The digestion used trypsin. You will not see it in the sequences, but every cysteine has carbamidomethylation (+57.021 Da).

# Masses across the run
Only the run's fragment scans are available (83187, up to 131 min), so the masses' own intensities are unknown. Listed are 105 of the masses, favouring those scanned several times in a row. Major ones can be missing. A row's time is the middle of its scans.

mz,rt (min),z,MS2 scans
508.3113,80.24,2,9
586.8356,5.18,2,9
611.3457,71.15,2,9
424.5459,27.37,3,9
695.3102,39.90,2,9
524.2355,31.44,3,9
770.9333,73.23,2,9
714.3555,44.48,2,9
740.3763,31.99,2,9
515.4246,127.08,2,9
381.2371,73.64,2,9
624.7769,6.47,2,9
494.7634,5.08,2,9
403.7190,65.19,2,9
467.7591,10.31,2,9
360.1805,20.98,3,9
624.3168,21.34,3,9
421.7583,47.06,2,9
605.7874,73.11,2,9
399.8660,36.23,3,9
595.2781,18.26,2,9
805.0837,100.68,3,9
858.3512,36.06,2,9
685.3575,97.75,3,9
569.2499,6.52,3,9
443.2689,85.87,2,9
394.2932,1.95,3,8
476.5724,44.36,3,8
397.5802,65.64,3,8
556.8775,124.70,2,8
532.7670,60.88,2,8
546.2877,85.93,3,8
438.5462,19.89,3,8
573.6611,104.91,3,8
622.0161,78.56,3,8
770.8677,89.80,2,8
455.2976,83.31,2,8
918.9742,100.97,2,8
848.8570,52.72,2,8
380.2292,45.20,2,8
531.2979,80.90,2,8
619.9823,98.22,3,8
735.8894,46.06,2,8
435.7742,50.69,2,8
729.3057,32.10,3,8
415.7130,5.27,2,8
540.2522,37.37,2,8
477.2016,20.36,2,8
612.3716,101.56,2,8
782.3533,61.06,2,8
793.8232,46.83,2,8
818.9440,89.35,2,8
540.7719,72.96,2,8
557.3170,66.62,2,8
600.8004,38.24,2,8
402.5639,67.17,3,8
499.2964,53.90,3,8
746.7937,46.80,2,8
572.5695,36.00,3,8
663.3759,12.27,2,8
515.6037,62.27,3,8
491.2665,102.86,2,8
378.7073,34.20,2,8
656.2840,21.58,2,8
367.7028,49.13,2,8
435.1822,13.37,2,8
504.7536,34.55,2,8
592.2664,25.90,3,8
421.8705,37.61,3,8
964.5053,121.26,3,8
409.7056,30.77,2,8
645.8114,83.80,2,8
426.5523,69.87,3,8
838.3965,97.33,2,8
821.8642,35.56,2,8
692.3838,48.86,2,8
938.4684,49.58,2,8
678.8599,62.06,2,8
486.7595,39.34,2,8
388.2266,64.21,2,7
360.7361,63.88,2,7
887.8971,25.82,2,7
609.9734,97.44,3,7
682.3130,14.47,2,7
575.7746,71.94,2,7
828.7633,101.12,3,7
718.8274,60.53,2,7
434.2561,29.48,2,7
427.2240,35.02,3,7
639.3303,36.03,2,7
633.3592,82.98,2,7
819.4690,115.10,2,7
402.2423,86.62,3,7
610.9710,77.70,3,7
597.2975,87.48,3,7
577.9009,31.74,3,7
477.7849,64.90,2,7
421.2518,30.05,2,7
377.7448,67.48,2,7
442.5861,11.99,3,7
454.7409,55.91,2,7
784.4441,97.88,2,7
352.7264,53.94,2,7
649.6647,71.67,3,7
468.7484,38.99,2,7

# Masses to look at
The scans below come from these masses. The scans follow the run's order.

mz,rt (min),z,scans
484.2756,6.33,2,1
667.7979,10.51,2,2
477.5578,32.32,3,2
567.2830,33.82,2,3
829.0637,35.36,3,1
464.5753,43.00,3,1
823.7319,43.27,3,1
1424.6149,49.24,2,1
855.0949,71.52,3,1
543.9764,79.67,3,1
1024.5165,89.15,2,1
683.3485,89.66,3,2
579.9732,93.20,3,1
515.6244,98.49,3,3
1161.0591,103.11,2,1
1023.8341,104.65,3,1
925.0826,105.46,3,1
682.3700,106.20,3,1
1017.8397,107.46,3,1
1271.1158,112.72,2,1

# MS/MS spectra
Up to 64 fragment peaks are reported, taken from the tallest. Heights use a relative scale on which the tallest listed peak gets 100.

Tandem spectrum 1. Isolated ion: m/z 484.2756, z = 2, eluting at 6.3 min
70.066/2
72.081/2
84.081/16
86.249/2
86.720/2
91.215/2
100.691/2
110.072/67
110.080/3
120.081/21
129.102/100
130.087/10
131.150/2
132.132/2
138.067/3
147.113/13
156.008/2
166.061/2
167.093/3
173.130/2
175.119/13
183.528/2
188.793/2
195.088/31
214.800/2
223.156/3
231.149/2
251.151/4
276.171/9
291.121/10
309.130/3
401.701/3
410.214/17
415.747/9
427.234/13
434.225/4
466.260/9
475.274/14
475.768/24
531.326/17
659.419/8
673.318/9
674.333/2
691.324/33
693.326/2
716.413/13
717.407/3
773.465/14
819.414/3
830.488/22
Identified fragments:
ion	m/z
y1+	175.119
y5+	531.326
y6+	659.419
y7+	773.465
y8+	830.488
y8++	415.747
b2+	195.088
b3+	309.130
b3-H2O+	291.121
a2+	167.093
parent-H2O++	475.274
parent-NH3++	475.768
immonium V	72.081
immonium K-NH3	84.081
immonium H	110.072
Candidate sequences:
1. HGNKGVISR | 98%

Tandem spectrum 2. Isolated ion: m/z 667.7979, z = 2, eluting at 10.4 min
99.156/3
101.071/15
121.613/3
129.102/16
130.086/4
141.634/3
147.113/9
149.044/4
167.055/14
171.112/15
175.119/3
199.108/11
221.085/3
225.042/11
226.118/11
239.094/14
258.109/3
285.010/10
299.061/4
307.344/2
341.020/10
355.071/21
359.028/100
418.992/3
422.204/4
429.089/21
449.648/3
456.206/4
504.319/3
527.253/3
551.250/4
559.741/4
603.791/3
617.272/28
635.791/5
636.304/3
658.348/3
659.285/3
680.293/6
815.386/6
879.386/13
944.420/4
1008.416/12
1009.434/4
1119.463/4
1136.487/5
Identified fragments:
ion	m/z
y1+	147.113
y3+	422.204
y4+	551.250
y5+	680.293
y7+	879.386
y8+	1008.416
y9+	1136.487
y10++	617.272
b2+	199.108
b4+	456.206
b5+	527.253
y1-H2O+	129.102
y1-NH3+	130.086
y7-CH4SO+	815.386
y9-NH3+	1119.463
y9-H2O++	559.741
a2+	171.112
parent-NH3++	659.285
immonium Q	101.071
Candidate sequences:
1. TPQEAQEEM[Oxidation]QK | 99%

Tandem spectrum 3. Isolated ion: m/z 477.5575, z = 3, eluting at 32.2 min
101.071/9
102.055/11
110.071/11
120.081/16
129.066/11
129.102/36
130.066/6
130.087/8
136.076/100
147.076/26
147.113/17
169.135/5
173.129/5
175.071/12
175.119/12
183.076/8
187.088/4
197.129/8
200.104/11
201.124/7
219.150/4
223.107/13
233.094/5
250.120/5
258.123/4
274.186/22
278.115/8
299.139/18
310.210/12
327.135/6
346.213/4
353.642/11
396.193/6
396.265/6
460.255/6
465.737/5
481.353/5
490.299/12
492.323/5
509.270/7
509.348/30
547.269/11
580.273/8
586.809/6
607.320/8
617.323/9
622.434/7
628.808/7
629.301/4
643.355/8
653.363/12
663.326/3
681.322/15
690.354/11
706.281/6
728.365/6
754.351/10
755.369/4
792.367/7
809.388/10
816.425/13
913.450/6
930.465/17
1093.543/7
Identified fragments:
ion	m/z
y1+	147.113
y4+	490.299
y5+	653.363
y6+	816.425
y7+	930.465
y7++	465.737
y8+	1093.543
y8++	547.269
y9++	628.808
b2+	175.071
y1-H2O+	129.102
y1-NH3+	130.087
y7-NH3+	913.450
a2+	147.076
immonium Y	136.076
Candidate sequences:
1. SSYYNYYTNKK | 99%
Probably co-isolated: KAPVLIQTSM[Oxidation]GAAK, charge 3, m/z 477.61; its peaks: b5+ 509.348, y6+ 580.273, y7+ 681.322, y8+ 809.388

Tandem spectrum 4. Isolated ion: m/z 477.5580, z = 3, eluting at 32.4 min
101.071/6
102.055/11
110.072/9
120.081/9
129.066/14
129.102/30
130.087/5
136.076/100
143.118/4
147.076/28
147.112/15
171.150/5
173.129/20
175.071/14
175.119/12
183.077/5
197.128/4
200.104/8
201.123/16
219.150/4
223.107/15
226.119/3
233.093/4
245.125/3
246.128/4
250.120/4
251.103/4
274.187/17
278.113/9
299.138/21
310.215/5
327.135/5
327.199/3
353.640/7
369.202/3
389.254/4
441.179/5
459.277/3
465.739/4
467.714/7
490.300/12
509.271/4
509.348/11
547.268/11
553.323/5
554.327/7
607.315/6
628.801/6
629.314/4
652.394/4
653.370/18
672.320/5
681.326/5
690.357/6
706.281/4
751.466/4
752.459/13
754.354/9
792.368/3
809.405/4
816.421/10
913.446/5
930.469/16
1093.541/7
The same precursor as scan 3 and at about the same time. The peaks in common include scan 3's y4+, y5+, y6+, y7+, y7++, y8+, y8++ and y9++.
Identified fragments:
ion	m/z
y1+	147.112
y3+	389.254
y4+	490.300
y5+	653.370
y6+	816.421
y7+	930.469
y7++	465.739
y8+	1093.541
y8++	547.268
y9++	628.801
y10++	672.320
b2+	175.071
y1-H2O+	129.102
y1-NH3+	130.087
y7-NH3+	913.446
a2+	147.076
internal SY-CO	223.107
internal SY-H2O	233.093
internal YN-CO	250.120
internal SY	251.103
internal YN	278.113
internal YY-CO	299.138
internal YY	327.135
internal YYN	441.179
immonium Y	136.076
Candidate sequences:
1. SSYYNYYTNKK | 99%

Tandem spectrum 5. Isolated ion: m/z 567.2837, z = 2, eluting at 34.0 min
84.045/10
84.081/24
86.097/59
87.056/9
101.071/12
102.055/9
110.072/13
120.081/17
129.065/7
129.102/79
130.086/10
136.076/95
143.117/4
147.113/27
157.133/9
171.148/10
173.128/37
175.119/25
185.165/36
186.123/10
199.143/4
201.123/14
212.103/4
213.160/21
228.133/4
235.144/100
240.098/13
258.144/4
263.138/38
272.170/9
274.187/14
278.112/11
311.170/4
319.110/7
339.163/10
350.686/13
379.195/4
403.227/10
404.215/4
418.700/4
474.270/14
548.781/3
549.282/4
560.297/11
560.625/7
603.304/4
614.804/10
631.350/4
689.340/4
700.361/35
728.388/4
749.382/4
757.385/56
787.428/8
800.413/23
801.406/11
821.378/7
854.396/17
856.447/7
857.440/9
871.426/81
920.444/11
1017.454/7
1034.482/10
Identified fragments:
ion	m/z
y1+	175.119
y2+	274.187
y3+	403.227
y4+	474.270
y5+	603.304
y6+	700.361
y6++	350.686
y7+	757.385
y7++	379.195
y8+	871.426
y9+	1034.482
b2+	263.138
y8-NH3+	854.396
y9-NH3+	1017.454
a2+	235.144
internal YN	278.112
immonium E-H2O	84.045
immonium N	87.056
immonium E	102.055
immonium Y	136.076
Candidate sequences:
1. VYNGPEAEVR | 99%

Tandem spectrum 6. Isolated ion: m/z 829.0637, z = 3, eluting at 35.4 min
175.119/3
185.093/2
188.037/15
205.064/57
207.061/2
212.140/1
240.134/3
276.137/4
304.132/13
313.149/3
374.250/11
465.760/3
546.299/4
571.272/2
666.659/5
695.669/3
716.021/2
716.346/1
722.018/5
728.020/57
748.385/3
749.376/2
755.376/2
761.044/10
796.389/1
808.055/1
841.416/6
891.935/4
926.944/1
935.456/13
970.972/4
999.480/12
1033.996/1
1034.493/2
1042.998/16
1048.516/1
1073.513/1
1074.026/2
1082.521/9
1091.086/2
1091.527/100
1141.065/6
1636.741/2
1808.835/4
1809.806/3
Identified fragments:
ion	m/z
y1+	175.119
y3+	374.250
y5+	546.299
y8++	465.760
y13++	748.385
y15++	841.416
y16++	891.935
y17++	935.456
y18++	970.972
y19++	999.480
y20++	1042.998
y21++	1091.527
y21+++	728.020
y22++	1141.065
y22+++	761.044
b2+	205.064
b3+	304.132
y17-NH3++	926.944
y20-H2O++	1033.996
y20-NH3++	1034.493
y21-H2O++	1082.521
b3-CH4SO+	240.134
a3+	276.137
internal PS	185.093
internal PSGA	313.149
Candidate sequences:
1. GM[Oxidation]VPSGASTGEHEAVELRDGDKAR | 99%

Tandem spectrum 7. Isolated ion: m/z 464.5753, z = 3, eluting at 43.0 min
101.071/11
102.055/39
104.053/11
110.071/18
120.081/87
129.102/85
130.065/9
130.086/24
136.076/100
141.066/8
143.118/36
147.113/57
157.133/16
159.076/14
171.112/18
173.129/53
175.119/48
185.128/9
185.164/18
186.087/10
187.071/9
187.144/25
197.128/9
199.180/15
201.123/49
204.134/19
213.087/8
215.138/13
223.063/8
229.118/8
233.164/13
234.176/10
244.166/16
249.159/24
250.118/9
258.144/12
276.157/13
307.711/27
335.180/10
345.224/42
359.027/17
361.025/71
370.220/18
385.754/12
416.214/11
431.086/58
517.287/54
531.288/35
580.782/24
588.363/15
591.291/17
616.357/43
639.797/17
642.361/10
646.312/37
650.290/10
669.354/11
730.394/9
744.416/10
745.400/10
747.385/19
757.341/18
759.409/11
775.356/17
Identified fragments:
ion	m/z
y1+	175.119
y3+	345.224
y5+	531.288
y6+	646.312
y7+	775.356
b3+	370.220
b4+	517.287
b5+	616.357
b6+	745.400
y7-H2O+	757.341
a5+	588.363
immonium E	102.055
immonium F	120.081
Candidate sequences:
1. NRVFVEDGEGIR picked at isotope +1 | 99%

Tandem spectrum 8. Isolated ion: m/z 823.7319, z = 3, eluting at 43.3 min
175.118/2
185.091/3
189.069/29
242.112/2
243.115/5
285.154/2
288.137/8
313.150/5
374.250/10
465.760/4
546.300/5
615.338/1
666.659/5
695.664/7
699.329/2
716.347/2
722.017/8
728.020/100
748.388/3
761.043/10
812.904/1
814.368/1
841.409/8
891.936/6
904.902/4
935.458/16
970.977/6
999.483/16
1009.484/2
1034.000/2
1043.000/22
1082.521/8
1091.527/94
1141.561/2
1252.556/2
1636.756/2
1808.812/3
Compared with scan 6, the neutral mass is about 16.00 Da lighter. Shared peaks include scan 6's y16++, y17++, y18++, y19++, y20++, y21++, y21+++ and y22+++. Moved by the same mass: scan 6's b2+ to 189.069, b3+ to 288.137.
Identified fragments:
ion	m/z
y1+	175.118
y3+	374.250
y5+	546.300
y8++	465.760
y11++	615.338
y13++	748.388
y14++	812.904
y15++	841.409
y16++	891.936
y17++	935.458
y18++	970.977
y19++	999.483
y20++	1043.000
y21++	1091.527
y21+++	728.020
y22+++	761.043
b2+	189.069
b3+	288.137
y20-H2O++	1034.000
y21-H2O++	1082.521
internal PS	185.091
internal PSG	242.112
internal PSGA	313.150
Candidate sequences:
1. GMVPSGASTGEHEAVELRDGDKAR | 99%

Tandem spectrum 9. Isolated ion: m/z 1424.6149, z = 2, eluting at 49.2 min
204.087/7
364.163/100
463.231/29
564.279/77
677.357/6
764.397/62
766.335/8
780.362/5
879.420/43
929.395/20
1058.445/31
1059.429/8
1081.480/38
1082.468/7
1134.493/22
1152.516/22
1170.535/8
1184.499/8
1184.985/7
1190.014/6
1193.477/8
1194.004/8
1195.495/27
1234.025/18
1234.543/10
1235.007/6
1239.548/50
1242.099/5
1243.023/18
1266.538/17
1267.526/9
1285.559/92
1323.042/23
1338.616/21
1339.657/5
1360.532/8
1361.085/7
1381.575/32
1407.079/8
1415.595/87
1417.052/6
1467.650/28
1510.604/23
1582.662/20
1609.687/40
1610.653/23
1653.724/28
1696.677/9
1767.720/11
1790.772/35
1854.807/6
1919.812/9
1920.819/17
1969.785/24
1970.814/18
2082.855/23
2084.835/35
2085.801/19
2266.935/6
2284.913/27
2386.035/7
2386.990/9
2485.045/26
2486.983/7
Identified fragments:
ion	m/z
y3+	364.163
y4+	463.231
y5+	564.279
y6+	677.357
y7+	764.397
y8+	879.420
y10+	1081.480
y11+	1152.516
y12+	1239.548
y13+	1338.616
y14+	1467.650
y15+	1582.662
y16+	1653.724
y17+	1790.772
y18+	1919.812
y19+	2082.855
y21++	1134.493
y24++	1285.559
b7+	766.335
b8+	929.395
b9+	1058.445
b10+	1195.495
b11+	1266.538
b12+	1381.575
b13+	1510.604
b14+	1609.687
b15+	1696.677
b16+	1767.720
b17+	1854.807
b18+	1969.785
b19+	2084.835
b21+	2284.913
b22+	2386.035
b23+	2485.045
b23++	1243.023
b24++	1323.042
y22-NH3++	1190.014
b21-H2O+	2266.935
b22-H2O++	1184.499
b22-NH3++	1184.985
b23-H2O++	1234.025
b23-NH3++	1234.543
parent-H2O++	1415.595
y18+ iso1	1920.819
Candidate sequences:
1. YDSSQGKYEHADEVSASDDSITVCGK | 99%

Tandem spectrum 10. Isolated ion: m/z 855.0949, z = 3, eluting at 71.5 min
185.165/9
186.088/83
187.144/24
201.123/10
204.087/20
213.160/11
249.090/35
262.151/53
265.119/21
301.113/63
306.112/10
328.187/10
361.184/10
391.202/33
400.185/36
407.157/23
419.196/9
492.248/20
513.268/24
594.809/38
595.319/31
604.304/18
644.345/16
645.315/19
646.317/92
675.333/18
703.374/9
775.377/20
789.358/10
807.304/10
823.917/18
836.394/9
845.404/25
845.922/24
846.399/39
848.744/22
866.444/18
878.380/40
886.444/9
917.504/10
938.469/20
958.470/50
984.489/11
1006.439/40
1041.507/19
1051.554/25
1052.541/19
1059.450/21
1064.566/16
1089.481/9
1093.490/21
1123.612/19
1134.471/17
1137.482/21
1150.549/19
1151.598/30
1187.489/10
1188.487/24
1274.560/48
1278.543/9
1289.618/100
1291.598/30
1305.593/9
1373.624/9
Identified fragments:
ion	m/z
y2+	262.151
y6+	646.317
y10+	1089.481
y12+	1274.560
y13+	1373.624
b7+	938.469
b8+	1051.554
b9++	594.809
b10++	644.345
b16++	958.470
b20++	1150.549
parent-NH3+++	848.744
Candidate sequences:
1. YRFETLQLHVGQEQADPATDSR picked at isotope +2 | 85%

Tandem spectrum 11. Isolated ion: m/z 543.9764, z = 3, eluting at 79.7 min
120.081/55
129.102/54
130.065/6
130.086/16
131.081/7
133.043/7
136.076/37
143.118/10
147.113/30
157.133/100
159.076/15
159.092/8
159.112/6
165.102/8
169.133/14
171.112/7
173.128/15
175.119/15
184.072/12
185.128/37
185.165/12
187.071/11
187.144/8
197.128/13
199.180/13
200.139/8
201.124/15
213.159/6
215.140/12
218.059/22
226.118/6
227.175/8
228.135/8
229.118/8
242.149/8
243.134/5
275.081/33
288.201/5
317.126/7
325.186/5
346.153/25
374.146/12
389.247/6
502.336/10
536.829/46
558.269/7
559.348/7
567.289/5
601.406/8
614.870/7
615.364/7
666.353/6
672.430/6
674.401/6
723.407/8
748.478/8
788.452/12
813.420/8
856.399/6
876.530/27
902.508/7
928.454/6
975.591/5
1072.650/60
Identified fragments:
ion	m/z
y1+	147.113
y3+	389.247
y4+	502.336
y5+	601.406
y6+	748.478
y8+	876.530
y9+	975.591
y10+	1072.650
y10++	536.829
y12++	614.870
y14++	723.407
b2+	185.128
b3+	242.149
b6+	558.269
y1-H2O+	129.102
y1-NH3+	130.086
a2+	157.133
internal LG-CO	143.118
internal VP-CO	169.133
internal LG	171.112
internal VL-CO	185.165
internal VP	197.128
internal LN-CO	200.139
internal VL	213.159
internal GC	218.059
internal LN	228.135
internal GCG	275.081
internal CGV	317.126
internal PVGA	325.186
internal GCGV	374.146
immonium F	120.081
immonium C(cam)	133.043
Candidate sequences:
1. ALGCGVPVGAFVLNKK | 99%

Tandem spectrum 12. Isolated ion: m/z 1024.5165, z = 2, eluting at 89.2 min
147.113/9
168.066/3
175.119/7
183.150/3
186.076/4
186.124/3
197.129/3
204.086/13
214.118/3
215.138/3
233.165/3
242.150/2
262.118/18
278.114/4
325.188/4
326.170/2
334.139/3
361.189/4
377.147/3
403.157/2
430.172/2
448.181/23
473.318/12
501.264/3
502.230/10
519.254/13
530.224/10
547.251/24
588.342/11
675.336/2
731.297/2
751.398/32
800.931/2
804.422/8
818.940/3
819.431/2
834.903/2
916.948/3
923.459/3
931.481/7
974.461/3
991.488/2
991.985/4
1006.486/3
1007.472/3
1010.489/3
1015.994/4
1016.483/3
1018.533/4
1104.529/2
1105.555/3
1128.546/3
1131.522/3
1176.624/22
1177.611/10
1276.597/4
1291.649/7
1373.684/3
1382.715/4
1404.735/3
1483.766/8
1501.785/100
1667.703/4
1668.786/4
Identified fragments:
ion	m/z
y1+	147.113
y4+	473.318
y5+	588.342
y7+	804.422
y11+	1176.624
y12+	1291.649
y13+	1404.735
y14+	1501.785
y14++	751.398
y15++	800.931
y17++	931.481
b3+	334.139
b4+	448.181
b5+	547.251
b11+	1131.522
y9-NH3++	501.264
y14-H2O+	1483.766
b4-H2O+	430.172
b5-NH3+	530.224
a5+	519.254
parent-NH3++	1015.994
internal NV-CO	186.124
internal VP	197.129
internal NV	214.118
internal TI	215.138
internal FN	262.118
internal PLD	326.170
internal FNV	361.189
internal DFN	377.147
Candidate sequences:
1. ADFNVPLDGTTITDDGRIK | 99%

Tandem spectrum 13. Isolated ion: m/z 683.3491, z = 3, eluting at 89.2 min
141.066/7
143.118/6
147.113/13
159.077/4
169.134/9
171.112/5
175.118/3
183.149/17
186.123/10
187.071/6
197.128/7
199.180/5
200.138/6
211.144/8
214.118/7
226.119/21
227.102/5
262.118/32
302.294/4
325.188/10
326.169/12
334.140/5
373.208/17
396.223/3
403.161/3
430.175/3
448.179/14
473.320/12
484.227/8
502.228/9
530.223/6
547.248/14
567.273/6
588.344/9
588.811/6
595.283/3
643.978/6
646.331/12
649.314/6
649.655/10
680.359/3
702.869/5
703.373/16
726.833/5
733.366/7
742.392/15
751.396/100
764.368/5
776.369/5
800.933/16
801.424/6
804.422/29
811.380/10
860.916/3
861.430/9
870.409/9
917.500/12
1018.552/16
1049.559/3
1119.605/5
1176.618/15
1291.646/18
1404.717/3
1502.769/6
The same neutral mass as scan 12, in a different charge state and at about the same time. The peaks in common include that scan's y4+, y5+, y7+, y11+, y12+, y13+, y14++ and y15++.
Identified fragments:
ion	m/z
y1+	147.113
y4+	473.320
y5+	588.344
y6+	703.373
y7+	804.422
y8+	917.500
y9+	1018.552
y10+	1119.605
y11+	1176.618
y11++	588.811
y12+	1291.646
y12++	646.331
y13+	1404.717
y13++	702.869
y14++	751.396
y15++	800.933
b2+	187.071
b3+	334.140
b4+	448.179
b5+	547.248
y3-NH3++	200.138
y14-H2O++	742.392
b4-H2O+	430.175
b5-NH3+	530.223
a2+	159.077
internal VP-CO	169.134
internal PL-CO	183.149
internal NV-CO	186.123
internal VP	197.128
internal PL	211.144
internal NV	214.118
internal FN	262.118
internal PLD	326.169
internal GTTI	373.208
Candidate sequences:
1. ADFNVPLDGTTITDDGRIK | 99%

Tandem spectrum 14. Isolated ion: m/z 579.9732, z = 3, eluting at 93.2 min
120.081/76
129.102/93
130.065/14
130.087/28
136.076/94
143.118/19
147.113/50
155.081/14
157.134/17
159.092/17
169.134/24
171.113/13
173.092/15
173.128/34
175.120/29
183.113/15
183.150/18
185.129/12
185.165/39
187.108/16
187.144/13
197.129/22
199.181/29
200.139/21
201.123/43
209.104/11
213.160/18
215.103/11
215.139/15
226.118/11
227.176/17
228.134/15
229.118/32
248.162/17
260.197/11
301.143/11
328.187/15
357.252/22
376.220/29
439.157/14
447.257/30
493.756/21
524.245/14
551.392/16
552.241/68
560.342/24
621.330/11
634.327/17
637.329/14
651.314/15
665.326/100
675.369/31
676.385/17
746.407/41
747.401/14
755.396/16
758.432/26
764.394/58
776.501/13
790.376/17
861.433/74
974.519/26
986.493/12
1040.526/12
Identified fragments:
ion	m/z
y1+	147.113
y2+	248.162
y4+	376.220
y5+	447.257
y6+	560.342
y7+	675.369
y8+	746.407
y9+	861.433
y10+	974.519
b2+	209.104
b4+	439.157
b5+	552.241
b6+	665.326
b7+	764.394
y1-H2O+	129.102
y1-NH3+	130.087
b12-H2O++	637.329
a5+	524.245
internal VLD	328.187
Candidate sequences:
1. AHDDLIVLDADLAGATK | 99%

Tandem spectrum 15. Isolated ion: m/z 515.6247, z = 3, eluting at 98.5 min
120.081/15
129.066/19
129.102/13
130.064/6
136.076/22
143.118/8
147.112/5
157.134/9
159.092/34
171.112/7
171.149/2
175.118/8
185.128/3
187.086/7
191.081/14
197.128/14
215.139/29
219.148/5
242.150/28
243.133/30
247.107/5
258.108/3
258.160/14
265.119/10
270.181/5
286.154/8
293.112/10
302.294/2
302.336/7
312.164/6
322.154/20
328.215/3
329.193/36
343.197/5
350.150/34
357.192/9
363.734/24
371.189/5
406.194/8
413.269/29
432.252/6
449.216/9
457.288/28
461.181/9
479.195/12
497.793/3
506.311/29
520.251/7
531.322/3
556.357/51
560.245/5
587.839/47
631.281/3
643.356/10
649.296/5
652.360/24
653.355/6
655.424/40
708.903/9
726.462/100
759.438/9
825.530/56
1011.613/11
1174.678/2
Identified fragments:
ion	m/z
y1+	175.118
y3+	329.193
y4+	457.288
y5+	556.357
y6+	655.424
y6++	328.215
y7+	726.462
y7++	363.734
y8+	825.530
y8++	413.269
y9+	1011.613
y9++	506.311
y10+	1174.678
y10++	587.839
y11++	652.360
y12++	708.903
b2+	129.066
b3+	242.150
b4+	371.189
y3-NH3+	312.164
y9-NH3++	497.793
y11-H2O++	643.356
a4+	343.197
internal VA-CO	143.118
internal AL-CO	157.134
internal VA	171.112
internal AL	185.128
internal LE-CO	215.139
internal LE	243.133
internal WV-CO	258.160
internal EY-CO	265.119
internal VAV	270.181
internal WV	286.154
internal EY	293.112
internal YW-CO	322.154
internal YW	350.150
internal WVA	357.192
internal LEY	406.194
internal YWV	449.216
internal EYW-H2O	461.181
internal EYW	479.195
internal YWVA	520.251
immonium Y	136.076
immonium W	159.092
Candidate sequences:
1. GALEYWVAVVKPGR | 99%

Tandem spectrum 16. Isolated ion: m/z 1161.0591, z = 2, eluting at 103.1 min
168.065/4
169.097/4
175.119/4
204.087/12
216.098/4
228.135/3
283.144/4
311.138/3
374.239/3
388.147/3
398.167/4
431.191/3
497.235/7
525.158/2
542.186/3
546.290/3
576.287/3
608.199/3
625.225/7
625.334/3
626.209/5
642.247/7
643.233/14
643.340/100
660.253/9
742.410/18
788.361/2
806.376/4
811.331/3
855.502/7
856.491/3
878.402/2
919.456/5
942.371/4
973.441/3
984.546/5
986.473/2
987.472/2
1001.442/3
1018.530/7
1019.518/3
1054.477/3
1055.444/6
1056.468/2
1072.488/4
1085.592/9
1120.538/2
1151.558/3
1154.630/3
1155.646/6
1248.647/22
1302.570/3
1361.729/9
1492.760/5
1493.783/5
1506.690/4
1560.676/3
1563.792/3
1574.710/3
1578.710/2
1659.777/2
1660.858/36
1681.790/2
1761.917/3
Identified fragments:
ion	m/z
y3+	374.239
y5+	546.290
y6+	643.340
y7+	742.410
y8+	855.502
y9+	984.546
y10+	1085.592
y11+	1248.647
y12+	1361.729
y13+	1492.760
y14+	1563.792
y15+	1660.858
y16+	1761.917
b7+	660.253
b11+	1072.488
b15+	1578.710
y6-H2O+	625.334
y18-NH3++	987.472
b6-NH3+	542.186
b7-H2O+	642.247
b7-NH3+	643.233
b9-NH3+	811.331
b10-NH3+	942.371
b11-H2O+	1054.477
b11-NH3+	1055.444
b15-H2O+	1560.676
b16-H2O+	1659.777
parent-H2O++	1151.558
internal PA	169.097
internal NT	216.098
internal QV	228.135
internal NTGD	388.147
internal PGDQ	398.167
internal PGDQV	497.235
internal PAMIY	576.287
Candidate sequences:
1. GNTGDNTPAMIYTEIVPGDQVK picked at isotope +1 | 99%

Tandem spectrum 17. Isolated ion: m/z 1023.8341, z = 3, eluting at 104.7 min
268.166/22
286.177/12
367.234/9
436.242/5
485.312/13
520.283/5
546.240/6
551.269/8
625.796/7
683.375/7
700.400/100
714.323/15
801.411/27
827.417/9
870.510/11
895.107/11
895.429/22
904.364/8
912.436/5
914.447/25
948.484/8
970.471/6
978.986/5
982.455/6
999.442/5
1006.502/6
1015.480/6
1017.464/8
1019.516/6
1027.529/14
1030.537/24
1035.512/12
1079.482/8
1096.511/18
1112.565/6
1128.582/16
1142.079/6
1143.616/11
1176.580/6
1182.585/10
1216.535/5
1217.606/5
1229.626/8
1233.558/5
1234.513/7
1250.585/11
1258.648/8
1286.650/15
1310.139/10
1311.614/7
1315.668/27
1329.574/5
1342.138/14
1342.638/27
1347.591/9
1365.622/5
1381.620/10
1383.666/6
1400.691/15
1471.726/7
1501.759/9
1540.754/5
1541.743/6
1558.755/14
Identified fragments:
ion	m/z
y5+	485.312
y18++	1019.516
y19++	1112.565
y21++	1250.585
y23++	1342.638
b3+	286.177
y24-NH3++	1383.666
b3-H2O+	268.166
b4-H2O+	367.234
b8-H2O+	827.417
Candidate sequences:
1. VVSVPSM[Oxidation]EWFEEQ[Deamidated]DAEYKEAVLPAAVK picked at isotope +1 | 40%
2. VVSVPSM[Oxidation]EWFEEQDAEYKEAVLPAAVK picked at isotope +2 | 15%

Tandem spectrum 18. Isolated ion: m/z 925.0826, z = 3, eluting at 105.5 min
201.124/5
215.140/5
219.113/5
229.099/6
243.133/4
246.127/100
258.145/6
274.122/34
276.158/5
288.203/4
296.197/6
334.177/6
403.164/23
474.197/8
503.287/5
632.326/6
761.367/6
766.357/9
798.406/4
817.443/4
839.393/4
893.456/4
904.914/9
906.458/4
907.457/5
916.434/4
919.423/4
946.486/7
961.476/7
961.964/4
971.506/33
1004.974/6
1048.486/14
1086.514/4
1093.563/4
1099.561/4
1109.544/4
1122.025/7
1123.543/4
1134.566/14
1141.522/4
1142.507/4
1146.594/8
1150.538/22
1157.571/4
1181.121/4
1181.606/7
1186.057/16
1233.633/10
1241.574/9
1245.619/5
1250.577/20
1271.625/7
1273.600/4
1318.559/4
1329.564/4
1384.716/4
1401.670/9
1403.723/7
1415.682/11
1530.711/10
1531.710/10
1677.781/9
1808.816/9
Identified fragments: none
Candidate sequences: no reliable match

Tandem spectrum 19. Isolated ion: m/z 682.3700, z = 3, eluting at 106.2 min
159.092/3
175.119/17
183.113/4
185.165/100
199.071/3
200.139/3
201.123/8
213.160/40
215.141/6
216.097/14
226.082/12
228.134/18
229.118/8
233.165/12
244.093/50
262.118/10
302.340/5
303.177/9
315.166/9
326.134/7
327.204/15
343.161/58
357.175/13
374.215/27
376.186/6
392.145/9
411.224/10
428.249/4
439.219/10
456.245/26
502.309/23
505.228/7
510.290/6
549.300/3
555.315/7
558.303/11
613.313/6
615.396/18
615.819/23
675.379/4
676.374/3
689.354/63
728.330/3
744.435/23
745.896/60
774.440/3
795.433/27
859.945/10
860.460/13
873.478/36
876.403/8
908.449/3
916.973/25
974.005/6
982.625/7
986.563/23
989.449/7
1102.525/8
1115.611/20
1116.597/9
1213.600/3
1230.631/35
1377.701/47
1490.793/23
Identified fragments:
ion	m/z
y1+	175.119
y2+	303.177
y3+	374.215
y4+	502.309
y5+	615.396
y6+	744.435
y7+	873.478
y8+	986.563
y9+	1115.611
y9++	558.303
y10+	1230.631
y10++	615.819
y11+	1377.701
y11++	689.354
y12+	1490.793
y12++	745.896
y13++	795.433
y14++	859.945
y15++	916.973
b2+	213.160
b3+	327.204
b4+	456.245
b5+	555.315
y9-H2O++	549.300
y10-NH3+	1213.600
y15-NH3++	908.449
b4-NH3+	439.219
a2+	185.165
a4+	428.249
parent-H2O+++	676.374
internal KA	200.139
internal EV-CO	201.123
internal NE-CO	216.097
internal NE-H2O	226.082
internal LN	228.134
internal EV	229.118
internal NE	244.093
internal NEV	343.161
internal LNE	357.175
internal IFD	376.186
internal FDE	392.145
internal IFDE	505.228
Candidate sequences:
1. VLNEVIFDELEEIKAQR | 99%

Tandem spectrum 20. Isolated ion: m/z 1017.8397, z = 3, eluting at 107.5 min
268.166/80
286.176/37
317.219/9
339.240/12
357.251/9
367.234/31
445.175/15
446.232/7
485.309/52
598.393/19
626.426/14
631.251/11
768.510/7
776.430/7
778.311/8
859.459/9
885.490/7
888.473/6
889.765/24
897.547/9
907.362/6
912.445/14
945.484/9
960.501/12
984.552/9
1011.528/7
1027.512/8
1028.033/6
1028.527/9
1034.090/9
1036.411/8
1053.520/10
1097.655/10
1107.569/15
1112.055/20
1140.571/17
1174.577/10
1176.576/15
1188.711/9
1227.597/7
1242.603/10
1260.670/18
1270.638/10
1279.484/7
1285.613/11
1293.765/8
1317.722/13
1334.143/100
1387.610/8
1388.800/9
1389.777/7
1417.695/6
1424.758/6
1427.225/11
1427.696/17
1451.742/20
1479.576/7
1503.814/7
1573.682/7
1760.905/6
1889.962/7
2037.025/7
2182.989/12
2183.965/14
Identified fragments:
ion	m/z
y3+	317.219
y5+	485.309
y6+	598.393
y8+	768.510
y9+	897.547
y11+	1188.711
y13+	1388.800
y14+	1503.814
y16+	1760.905
y17+	1889.962
y17++	945.484
y18+	2037.025
y19++	1112.055
y20++	1176.576
y22++	1285.613
y23++	1334.143
b3+	286.176
b3-H2O+	268.166
b4-H2O+	367.234
internal PSME	445.175
Candidate sequences:
1. VVSVPSMEWFEEQDAEYKEAVLPAAVK | 99%

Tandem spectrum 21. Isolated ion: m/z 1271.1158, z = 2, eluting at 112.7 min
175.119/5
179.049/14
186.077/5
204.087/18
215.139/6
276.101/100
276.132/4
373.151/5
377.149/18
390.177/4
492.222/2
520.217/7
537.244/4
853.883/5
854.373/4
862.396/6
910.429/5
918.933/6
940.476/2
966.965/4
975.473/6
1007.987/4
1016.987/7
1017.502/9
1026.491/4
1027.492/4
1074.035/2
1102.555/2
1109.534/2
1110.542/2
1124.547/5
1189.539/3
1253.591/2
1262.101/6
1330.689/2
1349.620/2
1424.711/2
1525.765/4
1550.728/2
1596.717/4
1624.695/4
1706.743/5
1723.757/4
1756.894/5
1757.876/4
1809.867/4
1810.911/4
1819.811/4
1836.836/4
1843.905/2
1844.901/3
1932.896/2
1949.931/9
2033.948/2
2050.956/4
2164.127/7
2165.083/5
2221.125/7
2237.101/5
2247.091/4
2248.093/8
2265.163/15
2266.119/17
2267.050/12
Identified fragments:
ion	m/z
y1+	179.049
y2+	276.101
y3+	377.149
y11+	1330.689
y15+	1756.894
b2+	276.132
b3+	390.177
b4+	537.244
b13+	1624.695
b14+	1723.757
b14++	862.396
b15+	1836.836
b15++	918.933
b16+	1949.931
b16++	975.473
b17+	2050.956
b19+	2265.163
b3-NH3+	373.151
b4-NH3+	520.217
b11-NH3+	1349.620
b14-NH3+	1706.743
b14-NH3++	853.883
b15-NH3+	1819.811
b15-NH3++	910.429
b16-NH3+	1932.896
b16-NH3++	966.965
b17-NH3+	2033.948
b17-H2O++	1016.987
b17-NH3++	1017.502
b18-NH3++	1074.035
b19-H2O+	2247.091
b19-NH3+	2248.093
b19-NH3++	1124.547
parent-NH3++	1262.101
internal LT	215.139
Candidate sequences:
1. QFNFCSPETVREEVLLTLTPC picked at isotope +1 | 99%

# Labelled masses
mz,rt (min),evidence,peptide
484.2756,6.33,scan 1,HGNKGVISR
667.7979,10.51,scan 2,TPQEAQEEM[Oxidation]QK
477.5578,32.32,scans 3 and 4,SSYYNYYTNKK
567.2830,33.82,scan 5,VYNGPEAEVR
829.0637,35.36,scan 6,GM[Oxidation]VPSGASTGEHEAVELRDGDKAR
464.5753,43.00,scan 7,NRVFVEDGEGIR picked at isotope +1
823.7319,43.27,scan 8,GMVPSGASTGEHEAVELRDGDKAR
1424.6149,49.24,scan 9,YDSSQGKYEHADEVSASDDSITVCGK
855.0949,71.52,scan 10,YRFETLQLHVGQEQADPATDSR picked at isotope +2
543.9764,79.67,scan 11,ALGCGVPVGAFVLNKK
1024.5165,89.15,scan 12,ADFNVPLDGTTITDDGRIK
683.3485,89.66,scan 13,ADFNVPLDGTTITDDGRIK
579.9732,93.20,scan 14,AHDDLIVLDADLAGATK
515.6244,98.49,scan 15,GALEYWVAVVKPGR
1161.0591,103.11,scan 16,GNTGDNTPAMIYTEIVPGDQVK picked at isotope +1
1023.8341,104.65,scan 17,VVSVPSM[Oxidation]EWFEEQ[Deamidated]DAEYKEAVLPAAVK picked at isotope +1 (only a guess)
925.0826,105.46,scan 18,unassigned
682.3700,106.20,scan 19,VLNEVIFDELEEIKAQR
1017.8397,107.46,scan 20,VVSVPSMEWFEEQDAEYKEAVLPAAVK
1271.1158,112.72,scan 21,QFNFCSPETVREEVLLTLTPC picked at isotope +1